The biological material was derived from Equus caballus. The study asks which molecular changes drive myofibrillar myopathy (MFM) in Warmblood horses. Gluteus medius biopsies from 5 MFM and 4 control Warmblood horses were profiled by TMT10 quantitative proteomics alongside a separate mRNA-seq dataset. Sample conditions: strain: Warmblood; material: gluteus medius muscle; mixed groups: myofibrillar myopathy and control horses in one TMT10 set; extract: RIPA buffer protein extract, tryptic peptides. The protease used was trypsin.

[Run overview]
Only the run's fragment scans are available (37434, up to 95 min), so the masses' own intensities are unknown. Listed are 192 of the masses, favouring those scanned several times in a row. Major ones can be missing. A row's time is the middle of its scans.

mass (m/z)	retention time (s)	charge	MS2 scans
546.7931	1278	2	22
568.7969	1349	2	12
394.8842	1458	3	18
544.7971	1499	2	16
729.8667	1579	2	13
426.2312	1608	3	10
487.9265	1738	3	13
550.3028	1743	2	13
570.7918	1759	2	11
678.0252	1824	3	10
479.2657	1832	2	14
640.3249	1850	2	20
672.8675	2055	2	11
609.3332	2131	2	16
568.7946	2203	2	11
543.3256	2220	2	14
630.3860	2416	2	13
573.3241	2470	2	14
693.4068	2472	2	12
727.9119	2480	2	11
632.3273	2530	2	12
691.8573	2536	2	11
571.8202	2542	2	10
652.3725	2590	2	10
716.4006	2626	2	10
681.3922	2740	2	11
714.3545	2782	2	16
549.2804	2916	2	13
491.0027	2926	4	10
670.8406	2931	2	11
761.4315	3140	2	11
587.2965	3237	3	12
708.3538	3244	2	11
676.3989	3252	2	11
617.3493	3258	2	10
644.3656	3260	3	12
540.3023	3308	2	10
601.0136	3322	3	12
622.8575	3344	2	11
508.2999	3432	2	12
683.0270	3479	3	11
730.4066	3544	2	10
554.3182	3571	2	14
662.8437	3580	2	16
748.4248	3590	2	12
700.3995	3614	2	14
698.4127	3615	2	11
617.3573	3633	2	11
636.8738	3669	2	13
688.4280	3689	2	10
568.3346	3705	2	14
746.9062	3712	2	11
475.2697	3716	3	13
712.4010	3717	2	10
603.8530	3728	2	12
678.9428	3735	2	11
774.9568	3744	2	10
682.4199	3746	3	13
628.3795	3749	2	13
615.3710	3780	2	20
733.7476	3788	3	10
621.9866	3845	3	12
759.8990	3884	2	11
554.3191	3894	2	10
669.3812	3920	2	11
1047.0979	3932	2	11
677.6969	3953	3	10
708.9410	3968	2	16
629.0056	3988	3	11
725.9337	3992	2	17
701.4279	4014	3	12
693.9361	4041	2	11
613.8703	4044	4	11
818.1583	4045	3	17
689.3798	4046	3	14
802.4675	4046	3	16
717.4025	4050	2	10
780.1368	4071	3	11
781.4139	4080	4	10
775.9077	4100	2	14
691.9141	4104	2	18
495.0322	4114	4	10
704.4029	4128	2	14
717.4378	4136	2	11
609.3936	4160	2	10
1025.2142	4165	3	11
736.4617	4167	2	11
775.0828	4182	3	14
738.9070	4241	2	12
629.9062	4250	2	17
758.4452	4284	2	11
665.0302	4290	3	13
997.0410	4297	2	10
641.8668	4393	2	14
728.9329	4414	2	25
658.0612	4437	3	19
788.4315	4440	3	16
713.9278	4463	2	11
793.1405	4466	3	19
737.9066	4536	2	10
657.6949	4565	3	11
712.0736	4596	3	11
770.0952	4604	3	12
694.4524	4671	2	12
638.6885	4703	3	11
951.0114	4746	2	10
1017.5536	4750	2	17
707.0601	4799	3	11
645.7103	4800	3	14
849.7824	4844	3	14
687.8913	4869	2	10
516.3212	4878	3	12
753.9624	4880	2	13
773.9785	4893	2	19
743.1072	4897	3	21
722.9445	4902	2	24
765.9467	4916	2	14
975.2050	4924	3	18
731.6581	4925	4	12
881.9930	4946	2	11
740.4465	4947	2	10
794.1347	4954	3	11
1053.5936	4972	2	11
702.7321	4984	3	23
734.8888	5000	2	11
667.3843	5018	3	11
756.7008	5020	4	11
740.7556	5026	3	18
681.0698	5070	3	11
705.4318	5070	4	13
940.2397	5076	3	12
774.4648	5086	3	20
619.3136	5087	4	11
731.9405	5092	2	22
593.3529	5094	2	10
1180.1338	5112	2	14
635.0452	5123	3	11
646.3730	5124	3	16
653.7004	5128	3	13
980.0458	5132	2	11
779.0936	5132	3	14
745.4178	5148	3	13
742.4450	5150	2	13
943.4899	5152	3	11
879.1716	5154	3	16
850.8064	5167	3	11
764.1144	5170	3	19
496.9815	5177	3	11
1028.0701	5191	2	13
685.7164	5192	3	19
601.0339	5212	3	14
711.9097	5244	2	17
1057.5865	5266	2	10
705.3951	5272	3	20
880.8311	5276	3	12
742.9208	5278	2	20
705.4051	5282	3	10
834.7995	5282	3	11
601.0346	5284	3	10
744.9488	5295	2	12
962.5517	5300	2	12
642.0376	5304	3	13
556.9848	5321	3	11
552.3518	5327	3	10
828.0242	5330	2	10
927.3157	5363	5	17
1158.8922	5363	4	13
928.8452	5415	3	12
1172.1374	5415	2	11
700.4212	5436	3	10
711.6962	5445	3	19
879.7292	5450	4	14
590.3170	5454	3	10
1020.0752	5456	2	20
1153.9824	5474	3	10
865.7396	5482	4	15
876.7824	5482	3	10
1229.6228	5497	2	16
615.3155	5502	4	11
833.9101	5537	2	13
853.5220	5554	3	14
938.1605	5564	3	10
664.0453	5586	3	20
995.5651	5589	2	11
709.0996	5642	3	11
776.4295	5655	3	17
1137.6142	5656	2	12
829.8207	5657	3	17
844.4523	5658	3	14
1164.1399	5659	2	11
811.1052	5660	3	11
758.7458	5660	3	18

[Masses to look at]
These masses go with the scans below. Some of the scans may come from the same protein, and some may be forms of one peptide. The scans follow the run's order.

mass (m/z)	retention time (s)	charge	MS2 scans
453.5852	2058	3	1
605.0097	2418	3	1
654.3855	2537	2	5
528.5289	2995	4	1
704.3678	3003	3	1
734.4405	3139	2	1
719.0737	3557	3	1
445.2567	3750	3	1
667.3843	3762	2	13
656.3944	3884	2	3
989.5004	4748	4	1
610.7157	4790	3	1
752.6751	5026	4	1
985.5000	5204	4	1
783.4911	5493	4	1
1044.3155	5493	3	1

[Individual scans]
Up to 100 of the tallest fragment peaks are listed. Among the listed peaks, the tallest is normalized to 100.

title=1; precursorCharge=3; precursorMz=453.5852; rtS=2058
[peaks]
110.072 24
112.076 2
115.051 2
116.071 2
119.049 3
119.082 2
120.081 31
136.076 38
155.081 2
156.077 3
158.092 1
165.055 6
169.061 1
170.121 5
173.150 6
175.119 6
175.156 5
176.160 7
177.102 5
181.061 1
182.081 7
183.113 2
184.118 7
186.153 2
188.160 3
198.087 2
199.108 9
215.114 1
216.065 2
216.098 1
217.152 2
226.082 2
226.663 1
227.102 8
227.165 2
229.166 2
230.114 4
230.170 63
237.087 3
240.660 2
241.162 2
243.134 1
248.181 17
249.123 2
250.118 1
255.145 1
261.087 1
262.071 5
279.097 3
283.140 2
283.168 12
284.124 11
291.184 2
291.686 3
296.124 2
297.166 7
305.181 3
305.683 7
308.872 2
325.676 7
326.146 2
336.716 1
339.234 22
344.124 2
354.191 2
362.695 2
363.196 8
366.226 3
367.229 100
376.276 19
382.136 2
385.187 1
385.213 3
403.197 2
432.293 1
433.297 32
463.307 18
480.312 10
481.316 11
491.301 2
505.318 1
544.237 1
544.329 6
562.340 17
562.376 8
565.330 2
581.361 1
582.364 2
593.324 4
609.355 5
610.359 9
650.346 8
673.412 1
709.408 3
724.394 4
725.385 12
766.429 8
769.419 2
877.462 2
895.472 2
Interpreted peaks: y1 376.276, y2 433.297, y2++ 217.152, y3 562.340, y4 709.408, y5 766.429, y6 895.472, b1 367.229, b1++ 184.118, b3 593.324, b3++ 297.166, b4 650.346, b4++ 325.676, y3-H2O 544.329, y6-H2O 877.462, a1 339.234, a3 565.330, int(PE-CO) 199.108, int(PE) 227.102, int(PEG) 284.124, H immonium 110.072, F immonium 120.081, tag ion 230.170
Top hit: [+229.1629]-HPEGFEGK[+229.1629]
Estimated probability: 99%
From: Flavin-containing monooxygenase (FMO1, F6T988)

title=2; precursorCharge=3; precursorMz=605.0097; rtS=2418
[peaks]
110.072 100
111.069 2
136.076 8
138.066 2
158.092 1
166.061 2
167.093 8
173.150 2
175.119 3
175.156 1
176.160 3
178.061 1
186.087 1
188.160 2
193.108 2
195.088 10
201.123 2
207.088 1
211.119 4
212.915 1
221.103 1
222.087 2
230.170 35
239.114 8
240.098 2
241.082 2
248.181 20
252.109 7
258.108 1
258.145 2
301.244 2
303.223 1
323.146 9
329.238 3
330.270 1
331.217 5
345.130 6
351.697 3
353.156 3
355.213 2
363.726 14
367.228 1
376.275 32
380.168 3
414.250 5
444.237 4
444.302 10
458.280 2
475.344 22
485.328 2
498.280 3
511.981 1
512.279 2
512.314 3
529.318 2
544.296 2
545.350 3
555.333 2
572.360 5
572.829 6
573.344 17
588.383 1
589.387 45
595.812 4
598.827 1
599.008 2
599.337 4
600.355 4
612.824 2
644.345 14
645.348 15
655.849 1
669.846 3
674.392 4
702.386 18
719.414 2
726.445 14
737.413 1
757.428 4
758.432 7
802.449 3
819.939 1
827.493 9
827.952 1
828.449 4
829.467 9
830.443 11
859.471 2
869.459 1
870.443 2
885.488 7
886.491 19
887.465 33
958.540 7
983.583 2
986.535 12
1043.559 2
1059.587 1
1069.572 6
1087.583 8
Interpreted peaks: y1 376.275, y2 475.344, y3 589.387, y4 726.445, y4++ 363.726, y5 827.493, y5++ 414.250, y7 983.583, b1 331.217, b2 444.302, b3 573.344, b4 702.386, b5 830.443, b6 887.465, b7 986.535, b8 1087.583, b9++ 612.824, b10++ 669.846, y3-NH3 572.360, y4-NH3++ 355.213, b3-H2O 555.333, b6-H2O 869.459, b6-NH3 870.443, b8-H2O 1069.572, a1 303.223, a3 545.350, a4 674.392, a5 802.449, a6 859.471, a7 958.540, a8 1059.587, p-H2O+++ 599.008, p-NH3+++ 599.337, int(QG-CO) 158.092, int(QG) 186.087, int(VT) 201.123, int(TH-CO) 211.119, int(TH-H2O) 221.103, int(TH) 239.114, int(EQ-H2O) 240.098, int(HN) 252.109, int(EQ) 258.108, int(GVT) 258.145, int(THN) 353.156, H immonium 110.072, tag ion 230.170
Top hit: [+229.1629]-TLEEQGVTHNVK[+229.1629]
Estimated probability: 99%
From: NEDD8 ultimate buster 1 (A0A9L0TVA1)

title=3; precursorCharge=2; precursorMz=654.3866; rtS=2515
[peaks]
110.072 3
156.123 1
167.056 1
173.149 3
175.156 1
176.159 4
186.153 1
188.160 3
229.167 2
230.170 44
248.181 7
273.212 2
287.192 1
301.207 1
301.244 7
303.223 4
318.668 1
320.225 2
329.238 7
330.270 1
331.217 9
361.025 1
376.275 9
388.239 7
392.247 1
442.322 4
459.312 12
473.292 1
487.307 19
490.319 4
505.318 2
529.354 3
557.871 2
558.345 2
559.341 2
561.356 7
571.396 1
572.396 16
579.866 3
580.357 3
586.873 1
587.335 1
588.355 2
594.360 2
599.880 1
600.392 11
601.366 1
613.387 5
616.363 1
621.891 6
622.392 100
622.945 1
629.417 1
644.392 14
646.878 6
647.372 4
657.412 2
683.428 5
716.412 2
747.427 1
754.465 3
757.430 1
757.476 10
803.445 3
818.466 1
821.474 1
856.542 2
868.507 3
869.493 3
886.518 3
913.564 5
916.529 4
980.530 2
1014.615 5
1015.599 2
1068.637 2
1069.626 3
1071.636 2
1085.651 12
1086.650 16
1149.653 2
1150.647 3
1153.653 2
Interpreted peaks: y1 376.275, y2 490.319, y3 561.356, y5 821.474, b1 331.217, b2 388.239, b3 487.307, b4 600.392, b5 747.427, b6 818.466, y2-NH3 473.292, y4-CH4SO 644.392, y5-CH4SO 757.476, y6-CH4SO 856.542, y7-CH4SO 913.564, b5-CH4SO 683.428, b6-CH4SO 754.465, b7-CH4SO 868.507, a1 303.223, a3 459.312, a4 572.396, p-CH4SO++ 622.392, tag ion 230.170
Top hit: [+229.1629]-TGVIM[+15.9949]ANK[+229.1629]
Estimated probability: 99%
From: SH3 and cysteine-rich domain-containing protein 3 (STAC3, F6XWB7)

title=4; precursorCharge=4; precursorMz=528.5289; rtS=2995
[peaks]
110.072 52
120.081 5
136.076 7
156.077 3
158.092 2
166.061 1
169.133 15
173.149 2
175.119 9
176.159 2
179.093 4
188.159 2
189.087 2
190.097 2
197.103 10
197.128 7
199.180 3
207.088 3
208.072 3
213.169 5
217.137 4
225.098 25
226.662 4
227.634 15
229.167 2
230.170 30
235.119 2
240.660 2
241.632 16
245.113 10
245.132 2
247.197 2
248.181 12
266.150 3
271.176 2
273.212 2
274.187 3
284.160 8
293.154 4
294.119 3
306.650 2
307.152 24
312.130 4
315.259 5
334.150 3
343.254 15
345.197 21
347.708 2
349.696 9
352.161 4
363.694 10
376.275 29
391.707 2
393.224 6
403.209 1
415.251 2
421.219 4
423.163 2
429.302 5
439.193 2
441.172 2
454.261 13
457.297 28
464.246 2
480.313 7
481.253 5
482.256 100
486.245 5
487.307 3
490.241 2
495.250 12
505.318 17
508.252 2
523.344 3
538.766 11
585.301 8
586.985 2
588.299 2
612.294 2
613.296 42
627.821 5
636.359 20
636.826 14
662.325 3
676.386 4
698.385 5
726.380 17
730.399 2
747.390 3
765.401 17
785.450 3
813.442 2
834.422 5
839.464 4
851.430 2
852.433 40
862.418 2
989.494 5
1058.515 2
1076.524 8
Interpreted peaks: y1 376.275, y2 505.318, y3 636.359, y4 765.401, y5 852.433, y6 989.494, y6++ 495.250, y7 1076.524, y7++ 538.766, y8++ 588.299, y9++ 636.826, b1 345.197, b2 482.256, b2++ 241.632, b3 613.296, b3++ 307.152, b4 726.380, b4++ 363.694, b5 839.464, y2-H2O 487.307, y4-H2O 747.390, y5-H2O 834.422, y6-H2O++ 486.245, y7-H2O 1058.515, y9-H2O++ 627.821, b2-H2O 464.246, a2 454.261, a3 585.301, a4 698.385, int(PV-CO) 169.133, int(SH-CO) 197.103, int(PV) 197.128, int(SH-H2O) 207.088, int(ML-CO) 217.137, int(SH) 225.098, int(ML) 245.132, int(PVS-H2O) 266.150, int(PVS) 284.160, int(SHS-H2O) 294.119, int(SHS) 312.130, int(PVSH) 421.219, int(SHSE) 441.172, int(PVSHS) 508.252, H immonium 110.072, tag ion 230.170
Top hit: [+229.1629]-DHMLIPVSHSEMEK[+229.1629]
Estimated probability: 99%
From: Dimethylarginine dimethylaminohydrolase 1 (DDAH1, A0A3Q2GZF3)

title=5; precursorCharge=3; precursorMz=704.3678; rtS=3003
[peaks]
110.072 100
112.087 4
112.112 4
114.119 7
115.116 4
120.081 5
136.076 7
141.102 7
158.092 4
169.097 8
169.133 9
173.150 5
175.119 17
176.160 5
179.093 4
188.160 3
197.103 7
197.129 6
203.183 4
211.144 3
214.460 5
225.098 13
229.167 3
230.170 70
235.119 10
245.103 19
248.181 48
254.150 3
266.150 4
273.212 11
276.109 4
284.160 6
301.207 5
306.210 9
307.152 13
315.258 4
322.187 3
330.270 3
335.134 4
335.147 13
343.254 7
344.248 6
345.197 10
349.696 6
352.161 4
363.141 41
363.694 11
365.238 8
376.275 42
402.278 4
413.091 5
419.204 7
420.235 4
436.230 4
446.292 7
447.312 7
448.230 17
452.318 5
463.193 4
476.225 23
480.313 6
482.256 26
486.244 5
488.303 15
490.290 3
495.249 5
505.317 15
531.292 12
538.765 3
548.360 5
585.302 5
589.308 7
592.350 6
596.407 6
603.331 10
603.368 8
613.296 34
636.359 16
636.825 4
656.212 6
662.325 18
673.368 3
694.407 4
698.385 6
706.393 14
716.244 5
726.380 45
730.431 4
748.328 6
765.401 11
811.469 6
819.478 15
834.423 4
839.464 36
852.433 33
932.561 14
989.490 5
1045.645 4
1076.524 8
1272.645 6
The same neutral mass as scan 4, in a different charge state and at about the same time. Shared peaks include that scan's y3, y4, y5, y6, y6++, y7, y7++ and y9++.
Interpreted peaks: y1 376.275, y2 505.317, y3 636.359, y4 765.401, y5 852.433, y6 989.490, y6++ 495.249, y7 1076.524, y7++ 538.765, y9 1272.645, y9++ 636.825, b1 345.197, b2 482.256, b3 613.296, b3++ 307.152, b4 726.380, b4++ 363.694, b5 839.464, b5++ 420.235, y5-H2O 834.423, y6-H2O++ 486.244, a3 585.302, a4 698.385, a5 811.469, int(PV-CO) 169.133, int(SH-CO) 197.103, int(PV) 197.129, int(IP) 211.144, int(SH) 225.098, int(PVS-H2O) 266.150, int(PVS) 284.160, H immonium 110.072, tag ion 230.170
Top hit: [+229.1629]-DHMLIPVSHSEMEK[+229.1629]
Estimated probability: 99%
From: Dimethylarginine dimethylaminohydrolase 1 (DDAH1, A0A3Q2GZF3)

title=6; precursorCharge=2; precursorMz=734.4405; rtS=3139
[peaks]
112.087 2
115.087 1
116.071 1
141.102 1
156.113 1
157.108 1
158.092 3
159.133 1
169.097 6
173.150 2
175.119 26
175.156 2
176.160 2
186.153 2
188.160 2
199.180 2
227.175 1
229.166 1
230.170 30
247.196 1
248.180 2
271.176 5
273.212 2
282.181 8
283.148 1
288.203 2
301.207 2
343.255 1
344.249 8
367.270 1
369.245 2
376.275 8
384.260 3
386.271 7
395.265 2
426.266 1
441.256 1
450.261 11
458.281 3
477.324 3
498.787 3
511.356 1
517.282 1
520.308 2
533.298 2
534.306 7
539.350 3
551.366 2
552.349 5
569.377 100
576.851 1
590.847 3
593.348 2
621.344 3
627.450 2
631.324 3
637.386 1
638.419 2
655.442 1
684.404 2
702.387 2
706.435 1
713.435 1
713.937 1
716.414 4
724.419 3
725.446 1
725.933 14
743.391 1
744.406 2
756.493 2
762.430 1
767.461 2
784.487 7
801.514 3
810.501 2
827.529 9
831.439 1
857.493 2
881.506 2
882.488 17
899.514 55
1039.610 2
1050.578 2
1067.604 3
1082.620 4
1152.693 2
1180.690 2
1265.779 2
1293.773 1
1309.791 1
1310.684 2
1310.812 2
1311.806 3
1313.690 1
Interpreted peaks: y1 175.119, y2 288.203, y5 569.377, y6 684.404, y10 1082.620, b1 386.271, b4 655.442, b5 784.487, b6 899.514, b6++ 450.261, b7++ 498.787, b8 1067.604, b8++ 534.306, b9 1180.690, b9++ 590.847, b10 1293.773, y1-H2O 157.108, y1-NH3 158.092, y2-NH3 271.176, y3-NH3 384.260, y5-NH3 552.349, y10-NH3++ 533.298, b2-NH3 426.266, b3-NH3 539.350, b4-NH3 638.419, b5-NH3 767.461, b6-H2O 881.506, b6-NH3 882.488, b6-H2O++ 441.256, b8-NH3 1050.578, a4 627.450, a5 756.493, a8 1039.610, a9 1152.693, a10 1265.779, p-H2O++ 725.446, p-NH3++ 725.933, int(PA-CO) 141.102, int(PA) 169.097, int(LL-CO) 199.180, int(LL) 227.175, int(PAL) 282.181, int(PALL) 395.265, R-NH3 immonium 112.087, tag ion 230.170
Top hit: [+229.1629]-RGLVEDPALLR
Estimated probability: 99%
From: NADH dehydrogenase [ubiquinone] 1 beta subcomplex subunit 4 (NDUFB4, A0A5F5Q3R4)

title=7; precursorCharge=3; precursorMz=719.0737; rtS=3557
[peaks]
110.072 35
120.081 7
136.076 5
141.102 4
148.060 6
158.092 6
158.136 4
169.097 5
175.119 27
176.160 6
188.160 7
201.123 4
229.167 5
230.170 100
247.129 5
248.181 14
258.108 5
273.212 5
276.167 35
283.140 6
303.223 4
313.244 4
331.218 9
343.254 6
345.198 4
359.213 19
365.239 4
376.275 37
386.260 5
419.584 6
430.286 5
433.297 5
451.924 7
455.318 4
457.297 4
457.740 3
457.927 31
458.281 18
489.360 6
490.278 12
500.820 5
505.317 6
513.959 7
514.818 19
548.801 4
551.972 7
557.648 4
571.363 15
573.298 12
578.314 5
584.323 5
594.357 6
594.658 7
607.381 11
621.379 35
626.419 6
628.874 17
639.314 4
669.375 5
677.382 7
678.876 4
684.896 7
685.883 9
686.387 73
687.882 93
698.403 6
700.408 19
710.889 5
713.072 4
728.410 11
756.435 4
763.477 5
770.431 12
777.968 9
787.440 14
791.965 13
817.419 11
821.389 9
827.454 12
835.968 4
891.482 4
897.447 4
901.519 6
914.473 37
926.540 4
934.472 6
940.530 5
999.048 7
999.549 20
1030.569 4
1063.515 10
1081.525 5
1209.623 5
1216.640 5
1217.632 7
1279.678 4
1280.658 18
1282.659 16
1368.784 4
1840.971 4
Interpreted peaks: y1 175.119, y2 276.167, y5 573.298, y7 817.419, y8 914.473, y8++ 457.740, y10 1368.784, y10++ 684.896, y11++ 728.410, b1 359.213, b2 458.281, b3 571.363, b4 700.408, b5 787.440, b7++ 621.379, b10++ 791.965, b13++ 940.530, y1-NH3 158.092, y8-NH3 897.447, a1 331.218, a2 430.286, p-H2O+++ 713.072, int(PPFPAE) 639.314, F immonium 120.081, tag ion 230.170
Top hit: [+229.1629]-EVLESPK[+229.1629]PPFPAETR
Estimated probability: 99%
From: SH3 and cysteine-rich domain-containing protein 3 (STAC3, F6XWB7)

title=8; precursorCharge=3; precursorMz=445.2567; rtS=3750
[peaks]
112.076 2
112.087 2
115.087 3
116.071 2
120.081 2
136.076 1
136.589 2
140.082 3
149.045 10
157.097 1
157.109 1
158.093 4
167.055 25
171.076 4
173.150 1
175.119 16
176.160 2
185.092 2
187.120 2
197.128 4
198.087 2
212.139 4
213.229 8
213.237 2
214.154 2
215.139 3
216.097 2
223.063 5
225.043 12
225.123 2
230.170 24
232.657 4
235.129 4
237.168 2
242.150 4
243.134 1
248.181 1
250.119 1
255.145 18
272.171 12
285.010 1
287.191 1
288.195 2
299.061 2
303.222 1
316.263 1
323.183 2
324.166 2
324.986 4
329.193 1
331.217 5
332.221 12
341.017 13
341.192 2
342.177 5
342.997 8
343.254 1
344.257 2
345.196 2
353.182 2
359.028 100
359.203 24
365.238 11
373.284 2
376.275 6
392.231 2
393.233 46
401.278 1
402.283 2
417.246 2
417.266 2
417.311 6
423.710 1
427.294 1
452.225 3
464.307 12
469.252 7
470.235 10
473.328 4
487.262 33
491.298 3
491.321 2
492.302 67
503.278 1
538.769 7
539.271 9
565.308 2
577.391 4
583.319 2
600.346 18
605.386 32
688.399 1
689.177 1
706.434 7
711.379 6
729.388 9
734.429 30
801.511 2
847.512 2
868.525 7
Interpreted peaks: y1 376.275, y3 605.386, y5 847.512, b1 359.203, b2 487.262, b4 729.388, b2-H2O 469.252, b2-NH3 470.235, b4-H2O 711.379, a1 331.217, tag ion 230.170
Top hit: [+229.1629]-EQELTQK[+229.1629]
Estimated probability: 55%
Other possibilities: [+229.1629]-EQLETQK[+229.1629], probability 10%
From: SHH signaling and ciliosis regulator SDCCAG8 (SDCCAG8, A0A3Q2H3P2), if the peptide is right

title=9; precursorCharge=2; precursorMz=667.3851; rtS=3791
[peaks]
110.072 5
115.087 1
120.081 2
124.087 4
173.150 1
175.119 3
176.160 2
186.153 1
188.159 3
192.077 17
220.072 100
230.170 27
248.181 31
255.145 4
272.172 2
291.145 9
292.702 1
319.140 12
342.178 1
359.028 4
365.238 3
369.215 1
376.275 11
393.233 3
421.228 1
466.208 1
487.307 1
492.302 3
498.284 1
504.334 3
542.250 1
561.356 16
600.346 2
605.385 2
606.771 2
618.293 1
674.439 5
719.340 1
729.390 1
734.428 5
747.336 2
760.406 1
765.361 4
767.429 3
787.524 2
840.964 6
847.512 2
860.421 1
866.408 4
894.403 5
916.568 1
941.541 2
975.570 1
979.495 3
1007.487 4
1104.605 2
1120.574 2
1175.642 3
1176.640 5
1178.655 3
Interpreted peaks: y1 376.275, y2 504.334, y3 605.385, y4 734.428, b3 600.346, b4 729.390, y2-NH3 487.307, tag ion 230.170
Top hit: [+229.1629]-IEQETQK[+229.1629]
Estimated probability: 70%
Other possibilities: [+229.1629]-EQELTQK[+229.1629], probability 15%

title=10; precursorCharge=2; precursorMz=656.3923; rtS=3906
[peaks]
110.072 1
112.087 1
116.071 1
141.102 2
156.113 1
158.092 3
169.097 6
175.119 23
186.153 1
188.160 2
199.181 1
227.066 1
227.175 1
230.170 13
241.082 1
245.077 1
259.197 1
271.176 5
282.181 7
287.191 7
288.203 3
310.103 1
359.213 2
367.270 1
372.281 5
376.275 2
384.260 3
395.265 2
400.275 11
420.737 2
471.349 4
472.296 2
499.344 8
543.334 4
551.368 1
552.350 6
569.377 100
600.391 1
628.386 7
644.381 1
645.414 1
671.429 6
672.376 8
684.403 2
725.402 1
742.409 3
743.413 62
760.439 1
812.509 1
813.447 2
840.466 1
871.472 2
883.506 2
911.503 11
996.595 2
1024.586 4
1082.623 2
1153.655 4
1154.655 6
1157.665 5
Compared with scan 6, the neutral mass is about 156.10 Da lighter. Shared peaks include scan 6's y1, y2, y5 and y6. Moved by the same mass: that scan's b4 to 499.344 (b3 here), b5 to 628.386 (b4 here), b6 to 743.413 (b5 here), b8 to 911.503 (b7 here), b9 to 1024.586 (b8 here).
Interpreted peaks: y1 175.119, y2 288.203, y5 569.377, y6 684.403, y7 813.447, b1 287.191, b2 400.275, b3 499.344, b4 628.386, b5 743.413, b6 840.466, b7 911.503, b8 1024.586, y1-NH3 158.092, y2-NH3 271.176, y3-NH3 384.260, y5-NH3 552.350, b5-H2O 725.402, a1 259.197, a2 372.281, a3 471.349, a4 600.391, a7 883.506, a8 996.595, int(PA-CO) 141.102, int(PA) 169.097, int(LL-CO) 199.181, int(ED-H2O) 227.066, int(LL) 227.175, int(ED) 245.077, int(PAL) 282.181, int(PALL) 395.265, R-NH3 immonium 112.087, tag ion 230.170
Top hit: [+229.1629]-GLVEDPALLR
Estimated probability: 99%
From: NADH dehydrogenase [ubiquinone] 1 beta subcomplex subunit 4 (NDUFB4, A0A5F5Q3R4)

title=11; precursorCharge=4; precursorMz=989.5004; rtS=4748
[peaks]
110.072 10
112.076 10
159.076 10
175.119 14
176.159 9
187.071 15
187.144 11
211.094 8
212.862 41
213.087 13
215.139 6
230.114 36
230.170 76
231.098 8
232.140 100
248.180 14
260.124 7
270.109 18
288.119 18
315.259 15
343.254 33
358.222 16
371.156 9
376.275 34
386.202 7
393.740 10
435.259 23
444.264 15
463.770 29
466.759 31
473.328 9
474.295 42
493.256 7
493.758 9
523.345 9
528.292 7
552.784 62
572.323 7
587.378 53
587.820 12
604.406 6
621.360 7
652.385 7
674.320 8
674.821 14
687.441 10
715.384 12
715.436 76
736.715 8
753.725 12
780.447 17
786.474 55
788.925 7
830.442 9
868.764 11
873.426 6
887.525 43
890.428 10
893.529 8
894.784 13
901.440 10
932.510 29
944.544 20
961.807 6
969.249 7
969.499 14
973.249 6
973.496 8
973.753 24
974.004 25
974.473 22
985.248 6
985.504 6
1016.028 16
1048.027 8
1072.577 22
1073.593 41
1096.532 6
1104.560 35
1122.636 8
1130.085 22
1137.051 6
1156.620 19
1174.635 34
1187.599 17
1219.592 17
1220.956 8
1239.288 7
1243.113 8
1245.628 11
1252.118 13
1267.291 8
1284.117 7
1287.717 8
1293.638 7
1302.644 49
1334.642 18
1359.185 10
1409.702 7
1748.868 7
Interpreted peaks: y1 175.119, y2 232.140, y6 932.510, y6++ 466.759, y8 1104.560, y8++ 552.784, y9 1219.592, y10++ 788.925, y14++ 1048.027, y15+++ 736.715, y18++ 1284.117, y19++ 1334.642, b1 343.254, b2 474.295, b3 587.378, b4 715.436, b5 786.474, b6 887.525, b7 944.544, b8 1073.593, b9 1174.635, b10 1287.717, y14-CH4SO++ 1016.028, y18-CH4SO++ 1252.118, y19-CH4SO++ 1302.644, b9-H2O 1156.620, a1 315.259, a4 687.441, p-CH4SO++++ 973.496, p-NH3++++ 985.248, int(TG) 159.076, int(GE) 187.071, int(TI-CO) 187.144, int(ET-H2O) 213.087, int(TI) 215.139, int(ATG) 230.114, int(ET) 231.098, int(TGE-H2O) 270.109, int(TGE) 288.119, tag ion 230.170, p-CH4SO++++ 13C 973.753, p-CH4SO++++ 13C2 974.004, p-NH3++++ 13C 985.504
Top hit: [+229.1629]-IMLQATGETITEDDIEELM[+15.9949]K[+229.1629]DGDK[+229.1629]NNDGR
Estimated probability: 99%
From: Troponin C, slow skeletal and cardiac muscles (TNNC1, F7C8Y6)

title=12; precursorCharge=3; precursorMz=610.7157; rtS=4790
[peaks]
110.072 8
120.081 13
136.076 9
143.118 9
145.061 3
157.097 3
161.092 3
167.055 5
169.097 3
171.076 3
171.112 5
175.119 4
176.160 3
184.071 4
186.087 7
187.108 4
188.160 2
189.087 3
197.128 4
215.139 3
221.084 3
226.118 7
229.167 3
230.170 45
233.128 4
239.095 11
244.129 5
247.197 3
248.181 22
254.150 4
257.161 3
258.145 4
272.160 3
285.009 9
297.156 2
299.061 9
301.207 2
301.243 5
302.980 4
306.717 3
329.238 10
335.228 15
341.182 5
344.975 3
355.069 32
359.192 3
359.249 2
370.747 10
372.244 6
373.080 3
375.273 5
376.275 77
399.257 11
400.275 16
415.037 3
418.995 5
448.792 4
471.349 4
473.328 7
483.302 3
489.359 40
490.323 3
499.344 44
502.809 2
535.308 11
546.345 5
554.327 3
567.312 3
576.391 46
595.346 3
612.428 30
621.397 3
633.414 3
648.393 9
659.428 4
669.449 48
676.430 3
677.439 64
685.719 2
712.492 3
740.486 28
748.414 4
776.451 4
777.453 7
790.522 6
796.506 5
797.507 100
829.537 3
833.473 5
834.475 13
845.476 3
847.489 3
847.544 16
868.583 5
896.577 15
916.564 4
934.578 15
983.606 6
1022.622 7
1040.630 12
Interpreted peaks: y1 376.275, y2 489.359, y3 576.391, y4 677.439, y5 790.522, y6 847.544, y7 934.578, b1 329.238, b2 400.275, b3 499.344, b4 612.428, b5 669.449, b6 740.486, b7 797.507, b8 896.577, b9 983.606, b10 1040.630, y1-NH3 359.249, y4-H2O 659.428, y6-H2O 829.537, y7-H2O 916.564, b10-H2O 1022.622, a1 301.243, a3 471.349, a6 712.492, a8 868.583, int(AV-CO) 143.118, int(SG) 145.061, int(GV) 157.097, int(TS-CO) 161.092, int(VS-H2O) 169.097, int(TS-H2O) 171.076, int(AV) 171.112, int(GAG) 186.087, int(VS) 187.108, int(TS) 189.087, int(LT-H2O) 197.128, int(LT) 215.139, int(GVS-H2O) 226.118, int(GVS) 244.129, int(GLT-H2O) 254.150, int(SGL) 258.145, int(GLT) 272.160, int(SGLT) 359.192, tag ion 230.170
Top hit: [+229.1629]-VAVIGAGVSGLTSLK[+229.1629]
Estimated probability: 99%
From: Flavin-containing monooxygenase (FMO1, F6T988)

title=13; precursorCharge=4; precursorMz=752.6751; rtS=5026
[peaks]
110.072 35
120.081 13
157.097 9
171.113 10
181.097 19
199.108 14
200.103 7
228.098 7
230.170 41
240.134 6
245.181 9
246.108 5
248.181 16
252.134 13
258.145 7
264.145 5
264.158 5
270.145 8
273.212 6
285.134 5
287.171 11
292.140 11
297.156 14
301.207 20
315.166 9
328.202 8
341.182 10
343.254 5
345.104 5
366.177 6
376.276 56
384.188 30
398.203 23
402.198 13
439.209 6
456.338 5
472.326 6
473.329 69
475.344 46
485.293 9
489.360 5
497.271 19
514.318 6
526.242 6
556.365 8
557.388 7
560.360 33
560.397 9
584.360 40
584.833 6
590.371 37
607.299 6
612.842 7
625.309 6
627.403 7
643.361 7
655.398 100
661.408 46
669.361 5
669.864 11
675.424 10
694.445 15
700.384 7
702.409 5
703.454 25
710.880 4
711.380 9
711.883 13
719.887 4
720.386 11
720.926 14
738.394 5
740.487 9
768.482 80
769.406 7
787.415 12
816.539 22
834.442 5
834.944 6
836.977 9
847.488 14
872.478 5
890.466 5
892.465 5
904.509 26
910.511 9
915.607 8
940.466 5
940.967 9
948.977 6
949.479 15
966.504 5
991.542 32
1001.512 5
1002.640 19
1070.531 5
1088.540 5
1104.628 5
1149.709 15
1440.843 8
Interpreted peaks: y1 376.276, y2 475.344, y3 590.371, y4 703.454, y5 816.539, y6 915.607, y7 1002.640, y8 1149.709, y11 1440.843, y11++ 720.926, y14++ 872.478, b1 301.207, b3 485.293, b4 584.360, b5 655.398, b6 768.482, a1 273.212, a4 556.365, a5 627.403, a6 740.487, int(SVA-H2O) 240.134, int(PTA-H2O) 252.134, int(SVA) 258.145, int(PTA) 270.145, int(PGH) 292.140, int(QVS-H2O) 297.156, int(QVS) 315.166, int(PTAQ) 398.203, int(PGHF) 439.209, int(PTAQV) 497.271, int(PGHFS) 526.242, int(PGHFSV) 625.309, H immonium 110.072, F immonium 120.081, tag ion 230.170
Top hit: [+229.1629]-APSVALPTAQVSTDPGHFSVLLDVK[+229.1629]
Estimated probability: 99%
From: Heat shock protein beta-6 (HSPB6, A0A3Q2HPI8)

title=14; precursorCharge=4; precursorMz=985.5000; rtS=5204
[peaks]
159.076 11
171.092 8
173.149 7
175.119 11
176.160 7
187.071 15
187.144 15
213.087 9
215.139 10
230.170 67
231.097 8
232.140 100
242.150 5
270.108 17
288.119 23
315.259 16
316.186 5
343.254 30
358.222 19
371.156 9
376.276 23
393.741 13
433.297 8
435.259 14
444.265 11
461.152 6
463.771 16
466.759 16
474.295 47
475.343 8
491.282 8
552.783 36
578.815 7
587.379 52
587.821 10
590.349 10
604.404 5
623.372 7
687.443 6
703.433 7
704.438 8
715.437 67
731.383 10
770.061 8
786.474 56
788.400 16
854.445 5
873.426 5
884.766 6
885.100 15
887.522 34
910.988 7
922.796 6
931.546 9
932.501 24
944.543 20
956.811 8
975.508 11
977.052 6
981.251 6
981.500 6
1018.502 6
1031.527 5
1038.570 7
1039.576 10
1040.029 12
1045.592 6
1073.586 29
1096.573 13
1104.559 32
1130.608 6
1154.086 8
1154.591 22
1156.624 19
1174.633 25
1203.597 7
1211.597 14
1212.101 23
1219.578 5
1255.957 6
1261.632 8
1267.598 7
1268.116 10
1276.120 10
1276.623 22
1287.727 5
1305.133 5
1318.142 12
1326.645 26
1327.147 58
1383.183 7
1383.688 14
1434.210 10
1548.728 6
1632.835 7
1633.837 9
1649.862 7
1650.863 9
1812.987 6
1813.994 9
Relative to scan 11, this peptide measures about 16.00 Da lighter. Recurring here: scan 11's b9, b10, y1, y2, y6++, y8, y8++ and y9. Moved by the same mass, divided by the ion's charge: that scan's y14++ to 1040.029, y15+++ to 731.383, y18++ to 1276.120, y19++ to 1326.645.
Interpreted peaks: y1 175.119, y2 232.140, y6++ 466.759, y8 1104.559, y8++ 552.783, y9 1219.578, y11++ 854.445, y12++ 910.988, y13++ 975.508, y14++ 1040.029, y15++ 1096.573, y15+++ 731.383, y16++ 1154.086, y17++ 1211.597, y18++ 1276.120, y19++ 1326.645, y19+++ 884.766, y20++ 1383.183, b1 343.254, b2 474.295, b3 587.379, b4 715.437, b5 786.474, b6 887.522, b7 944.543, b8 1073.586, b9 1174.633, b10 1287.727, b13 1632.835, y18-NH3++ 1267.598, y19-NH3++ 1318.142, b9-H2O 1156.624, a1 315.259, a4 687.443, a8 1045.592, p-NH3++++ 981.251, int(TG) 159.076, int(GE) 187.071, int(TI-CO) 187.144, int(ET-H2O) 213.087, int(TI) 215.139, int(ET) 231.097, int(LQ) 242.150, int(TGE-H2O) 270.108, int(TGE) 288.119, int(TIT) 316.186, int(TEDD) 461.152, tag ion 230.170, y19+++ 13C 885.100, p-NH3++++ 13C 981.500, y17++ 13C 1212.101, y18-NH3++ 13C 1268.116, y18++ 13C 1276.623, y19++ 13C 1327.147, y20++ 13C 1383.688, b13 13C 1633.837
Top hit: [+229.1629]-IMLQATGETITEDDIEELMK[+229.1629]DGDK[+229.1629]NNDGR
Estimated probability: 99%
From: Troponin C, slow skeletal and cardiac muscles (TNNC1, F7C8Y6)
Probable co-eluting peptide: [+229.1629]-GGFVLLDGETFEVK[+229.1629] [z=2] - y1 376.276, y2 475.343, b3 491.282, b4 590.349, b5 703.433, b7 931.546, y7 1038.570

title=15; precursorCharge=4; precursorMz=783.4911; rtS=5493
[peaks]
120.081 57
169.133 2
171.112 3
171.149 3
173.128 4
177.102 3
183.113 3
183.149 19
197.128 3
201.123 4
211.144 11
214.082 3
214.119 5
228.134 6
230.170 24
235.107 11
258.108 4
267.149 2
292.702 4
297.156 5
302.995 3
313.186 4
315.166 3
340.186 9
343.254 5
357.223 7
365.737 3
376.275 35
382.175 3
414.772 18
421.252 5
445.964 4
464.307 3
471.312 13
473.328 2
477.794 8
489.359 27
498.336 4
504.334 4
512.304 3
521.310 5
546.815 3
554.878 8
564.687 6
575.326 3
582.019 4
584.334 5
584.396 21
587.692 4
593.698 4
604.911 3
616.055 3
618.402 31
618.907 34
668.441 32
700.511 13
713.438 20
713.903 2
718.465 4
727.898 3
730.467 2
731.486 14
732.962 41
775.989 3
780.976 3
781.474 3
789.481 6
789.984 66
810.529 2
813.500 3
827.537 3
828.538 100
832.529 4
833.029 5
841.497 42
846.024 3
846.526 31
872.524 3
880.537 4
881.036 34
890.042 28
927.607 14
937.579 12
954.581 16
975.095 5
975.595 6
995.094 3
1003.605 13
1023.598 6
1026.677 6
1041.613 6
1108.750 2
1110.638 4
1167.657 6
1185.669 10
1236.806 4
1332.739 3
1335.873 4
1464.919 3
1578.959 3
Interpreted peaks: y1 376.275, y2 489.359, y3 618.402, y4 731.486, y5 828.538, y5++ 414.772, y6 927.607, y6++ 464.307, y7 1026.677, b1 343.254, b2 700.511, b5++ 498.336, b6 1108.750, b6++ 554.878, b7 1236.806, b7++ 618.907, b8 1335.873, b8++ 668.441, b9 1464.919, b9++ 732.962, b10 1578.959, b10++ 789.984, b11++ 846.526, b12++ 890.042, b14++ 975.095, b15++ 1003.605, y5-H2O 810.529, b10-H2O++ 780.976, b10-NH3++ 781.474, b12-H2O++ 881.036, b13-H2O++ 937.579, b15-NH3++ 995.094, int(VP-CO) 169.133, int(IG) 171.112, int(IS-CO) 173.128, int(IS-H2O) 183.113, int(PL-CO) 183.149, int(VP) 197.128, int(IS) 201.123, int(PL) 211.144, int(GGV) 214.119, int(QV) 228.134, int(NIS-H2O) 297.156, int(GGVV) 313.186, int(NIS) 315.166, int(PLE) 340.186, tag ion 230.170, b14++ 13C 975.595
Top hit: [+229.1629]-IK[+229.1629]PPTLQVENISIGGVVVPLELK[+229.1629]
Estimated probability: 99%
From: Protein phosphatase 3 regulatory subunit B, alpha (DNAAF10, A0A9L0TFT3)

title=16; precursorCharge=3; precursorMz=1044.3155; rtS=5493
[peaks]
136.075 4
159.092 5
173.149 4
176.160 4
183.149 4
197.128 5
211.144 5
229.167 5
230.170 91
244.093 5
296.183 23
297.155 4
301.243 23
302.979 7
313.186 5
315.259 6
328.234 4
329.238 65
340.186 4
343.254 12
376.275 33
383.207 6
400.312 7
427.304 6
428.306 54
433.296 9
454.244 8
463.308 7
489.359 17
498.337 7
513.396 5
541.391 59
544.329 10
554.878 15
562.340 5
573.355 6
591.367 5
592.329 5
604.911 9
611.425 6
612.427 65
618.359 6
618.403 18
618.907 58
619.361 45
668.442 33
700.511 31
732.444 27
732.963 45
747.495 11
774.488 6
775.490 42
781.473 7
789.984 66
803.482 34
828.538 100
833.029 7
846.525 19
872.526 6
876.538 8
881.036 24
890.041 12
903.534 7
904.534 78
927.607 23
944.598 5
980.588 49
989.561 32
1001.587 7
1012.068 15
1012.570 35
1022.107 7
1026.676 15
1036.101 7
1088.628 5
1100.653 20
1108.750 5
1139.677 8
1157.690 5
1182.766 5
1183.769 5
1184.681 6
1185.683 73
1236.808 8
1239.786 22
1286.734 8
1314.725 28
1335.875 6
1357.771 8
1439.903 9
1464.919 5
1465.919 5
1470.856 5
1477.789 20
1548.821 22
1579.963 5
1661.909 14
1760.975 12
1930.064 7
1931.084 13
Same neutral mass as scan 15, in a different charge state and at about the same time. Shared peaks include that scan's b11++, b12++, y1, y2, y3, y5, y6 and y7.
Interpreted peaks: y1 376.275, y2 489.359, y3 618.403, y5 828.538, y6 927.607, y7 1026.676, y9 1182.766, y10 1239.786, y12 1439.903, b1 343.254, b2 700.511, b5++ 498.337, b6 1108.750, b6++ 554.878, b7 1236.808, b7++ 618.907, b8 1335.875, b8++ 668.442, b9 1464.919, b9++ 732.963, b10++ 789.984, b11++ 846.525, b12++ 890.041, b10-NH3++ 781.473, b12-H2O++ 881.036, a1 315.259, int(GGVV) 313.186, int(PLE) 340.186, tag ion 230.170, y9 13C 1183.769, b9 13C 1465.919
Top hit: [+229.1629]-IK[+229.1629]PPTLQVENISIGGVVVPLELK[+229.1629]
Estimated probability: 99%
From: Protein phosphatase 3 regulatory subunit B, alpha (DNAAF10, A0A9L0TFT3)

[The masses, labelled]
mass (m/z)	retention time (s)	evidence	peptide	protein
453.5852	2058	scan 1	[+229.1629]-HPEGFEGK[+229.1629]	FMO1
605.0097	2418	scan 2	[+229.1629]-TLEEQGVTHNVK[+229.1629]	NEDD8 ultimate buster 1 (A0A9L0TVA1)
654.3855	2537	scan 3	[+229.1629]-TGVIM[+15.9949]ANK[+229.1629]	STAC3
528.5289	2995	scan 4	[+229.1629]-DHMLIPVSHSEMEK[+229.1629]	DDAH1
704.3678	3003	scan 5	[+229.1629]-DHMLIPVSHSEMEK[+229.1629]	DDAH1
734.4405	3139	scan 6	[+229.1629]-RGLVEDPALLR	NDUFB4
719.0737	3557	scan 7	[+229.1629]-EVLESPK[+229.1629]PPFPAETR	STAC3
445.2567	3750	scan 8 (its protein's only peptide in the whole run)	[+229.1629]-EQELTQK[+229.1629] (uncertain)	SDCCAG8, if the peptide is right (rests on one peptide)
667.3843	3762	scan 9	[+229.1629]-IEQETQK[+229.1629] (uncertain)	-
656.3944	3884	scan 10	[+229.1629]-GLVEDPALLR	NDUFB4
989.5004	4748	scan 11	[+229.1629]-IMLQATGETITEDDIEELM[+15.9949]K[+229.1629]DGDK[+229.1629]NNDGR	TNNC1
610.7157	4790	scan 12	[+229.1629]-VAVIGAGVSGLTSLK[+229.1629]	FMO1
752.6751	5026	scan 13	[+229.1629]-APSVALPTAQVSTDPGHFSVLLDVK[+229.1629]	HSPB6
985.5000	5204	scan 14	[+229.1629]-IMLQATGETITEDDIEELMK[+229.1629]DGDK[+229.1629]NNDGR	TNNC1
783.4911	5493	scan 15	[+229.1629]-IK[+229.1629]PPTLQVENISIGGVVVPLELK[+229.1629]	DNAAF10
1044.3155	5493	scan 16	[+229.1629]-IK[+229.1629]PPTLQVENISIGGVVVPLELK[+229.1629]	DNAAF10

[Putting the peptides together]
- Scans 1 and 12: 2 peptides of Flavin-containing monooxygenase (FMO1, F6T988). These scans cover residues 5-19 and 178-185 of its 535 residues.
- Scans 3 and 7: 2 peptides of SH3 and cysteine-rich domain-containing protein 3 (STAC3, F6XWB7). These scans cover residues 5-19 and 182-189 of its 363 residues.
- Scans 6 and 10: 2 peptides of NADH dehydrogenase [ubiquinone] 1 beta subcomplex subunit 4 (NDUFB4, A0A5F5Q3R4). These scans cover residues 57-67 of its 139 residues.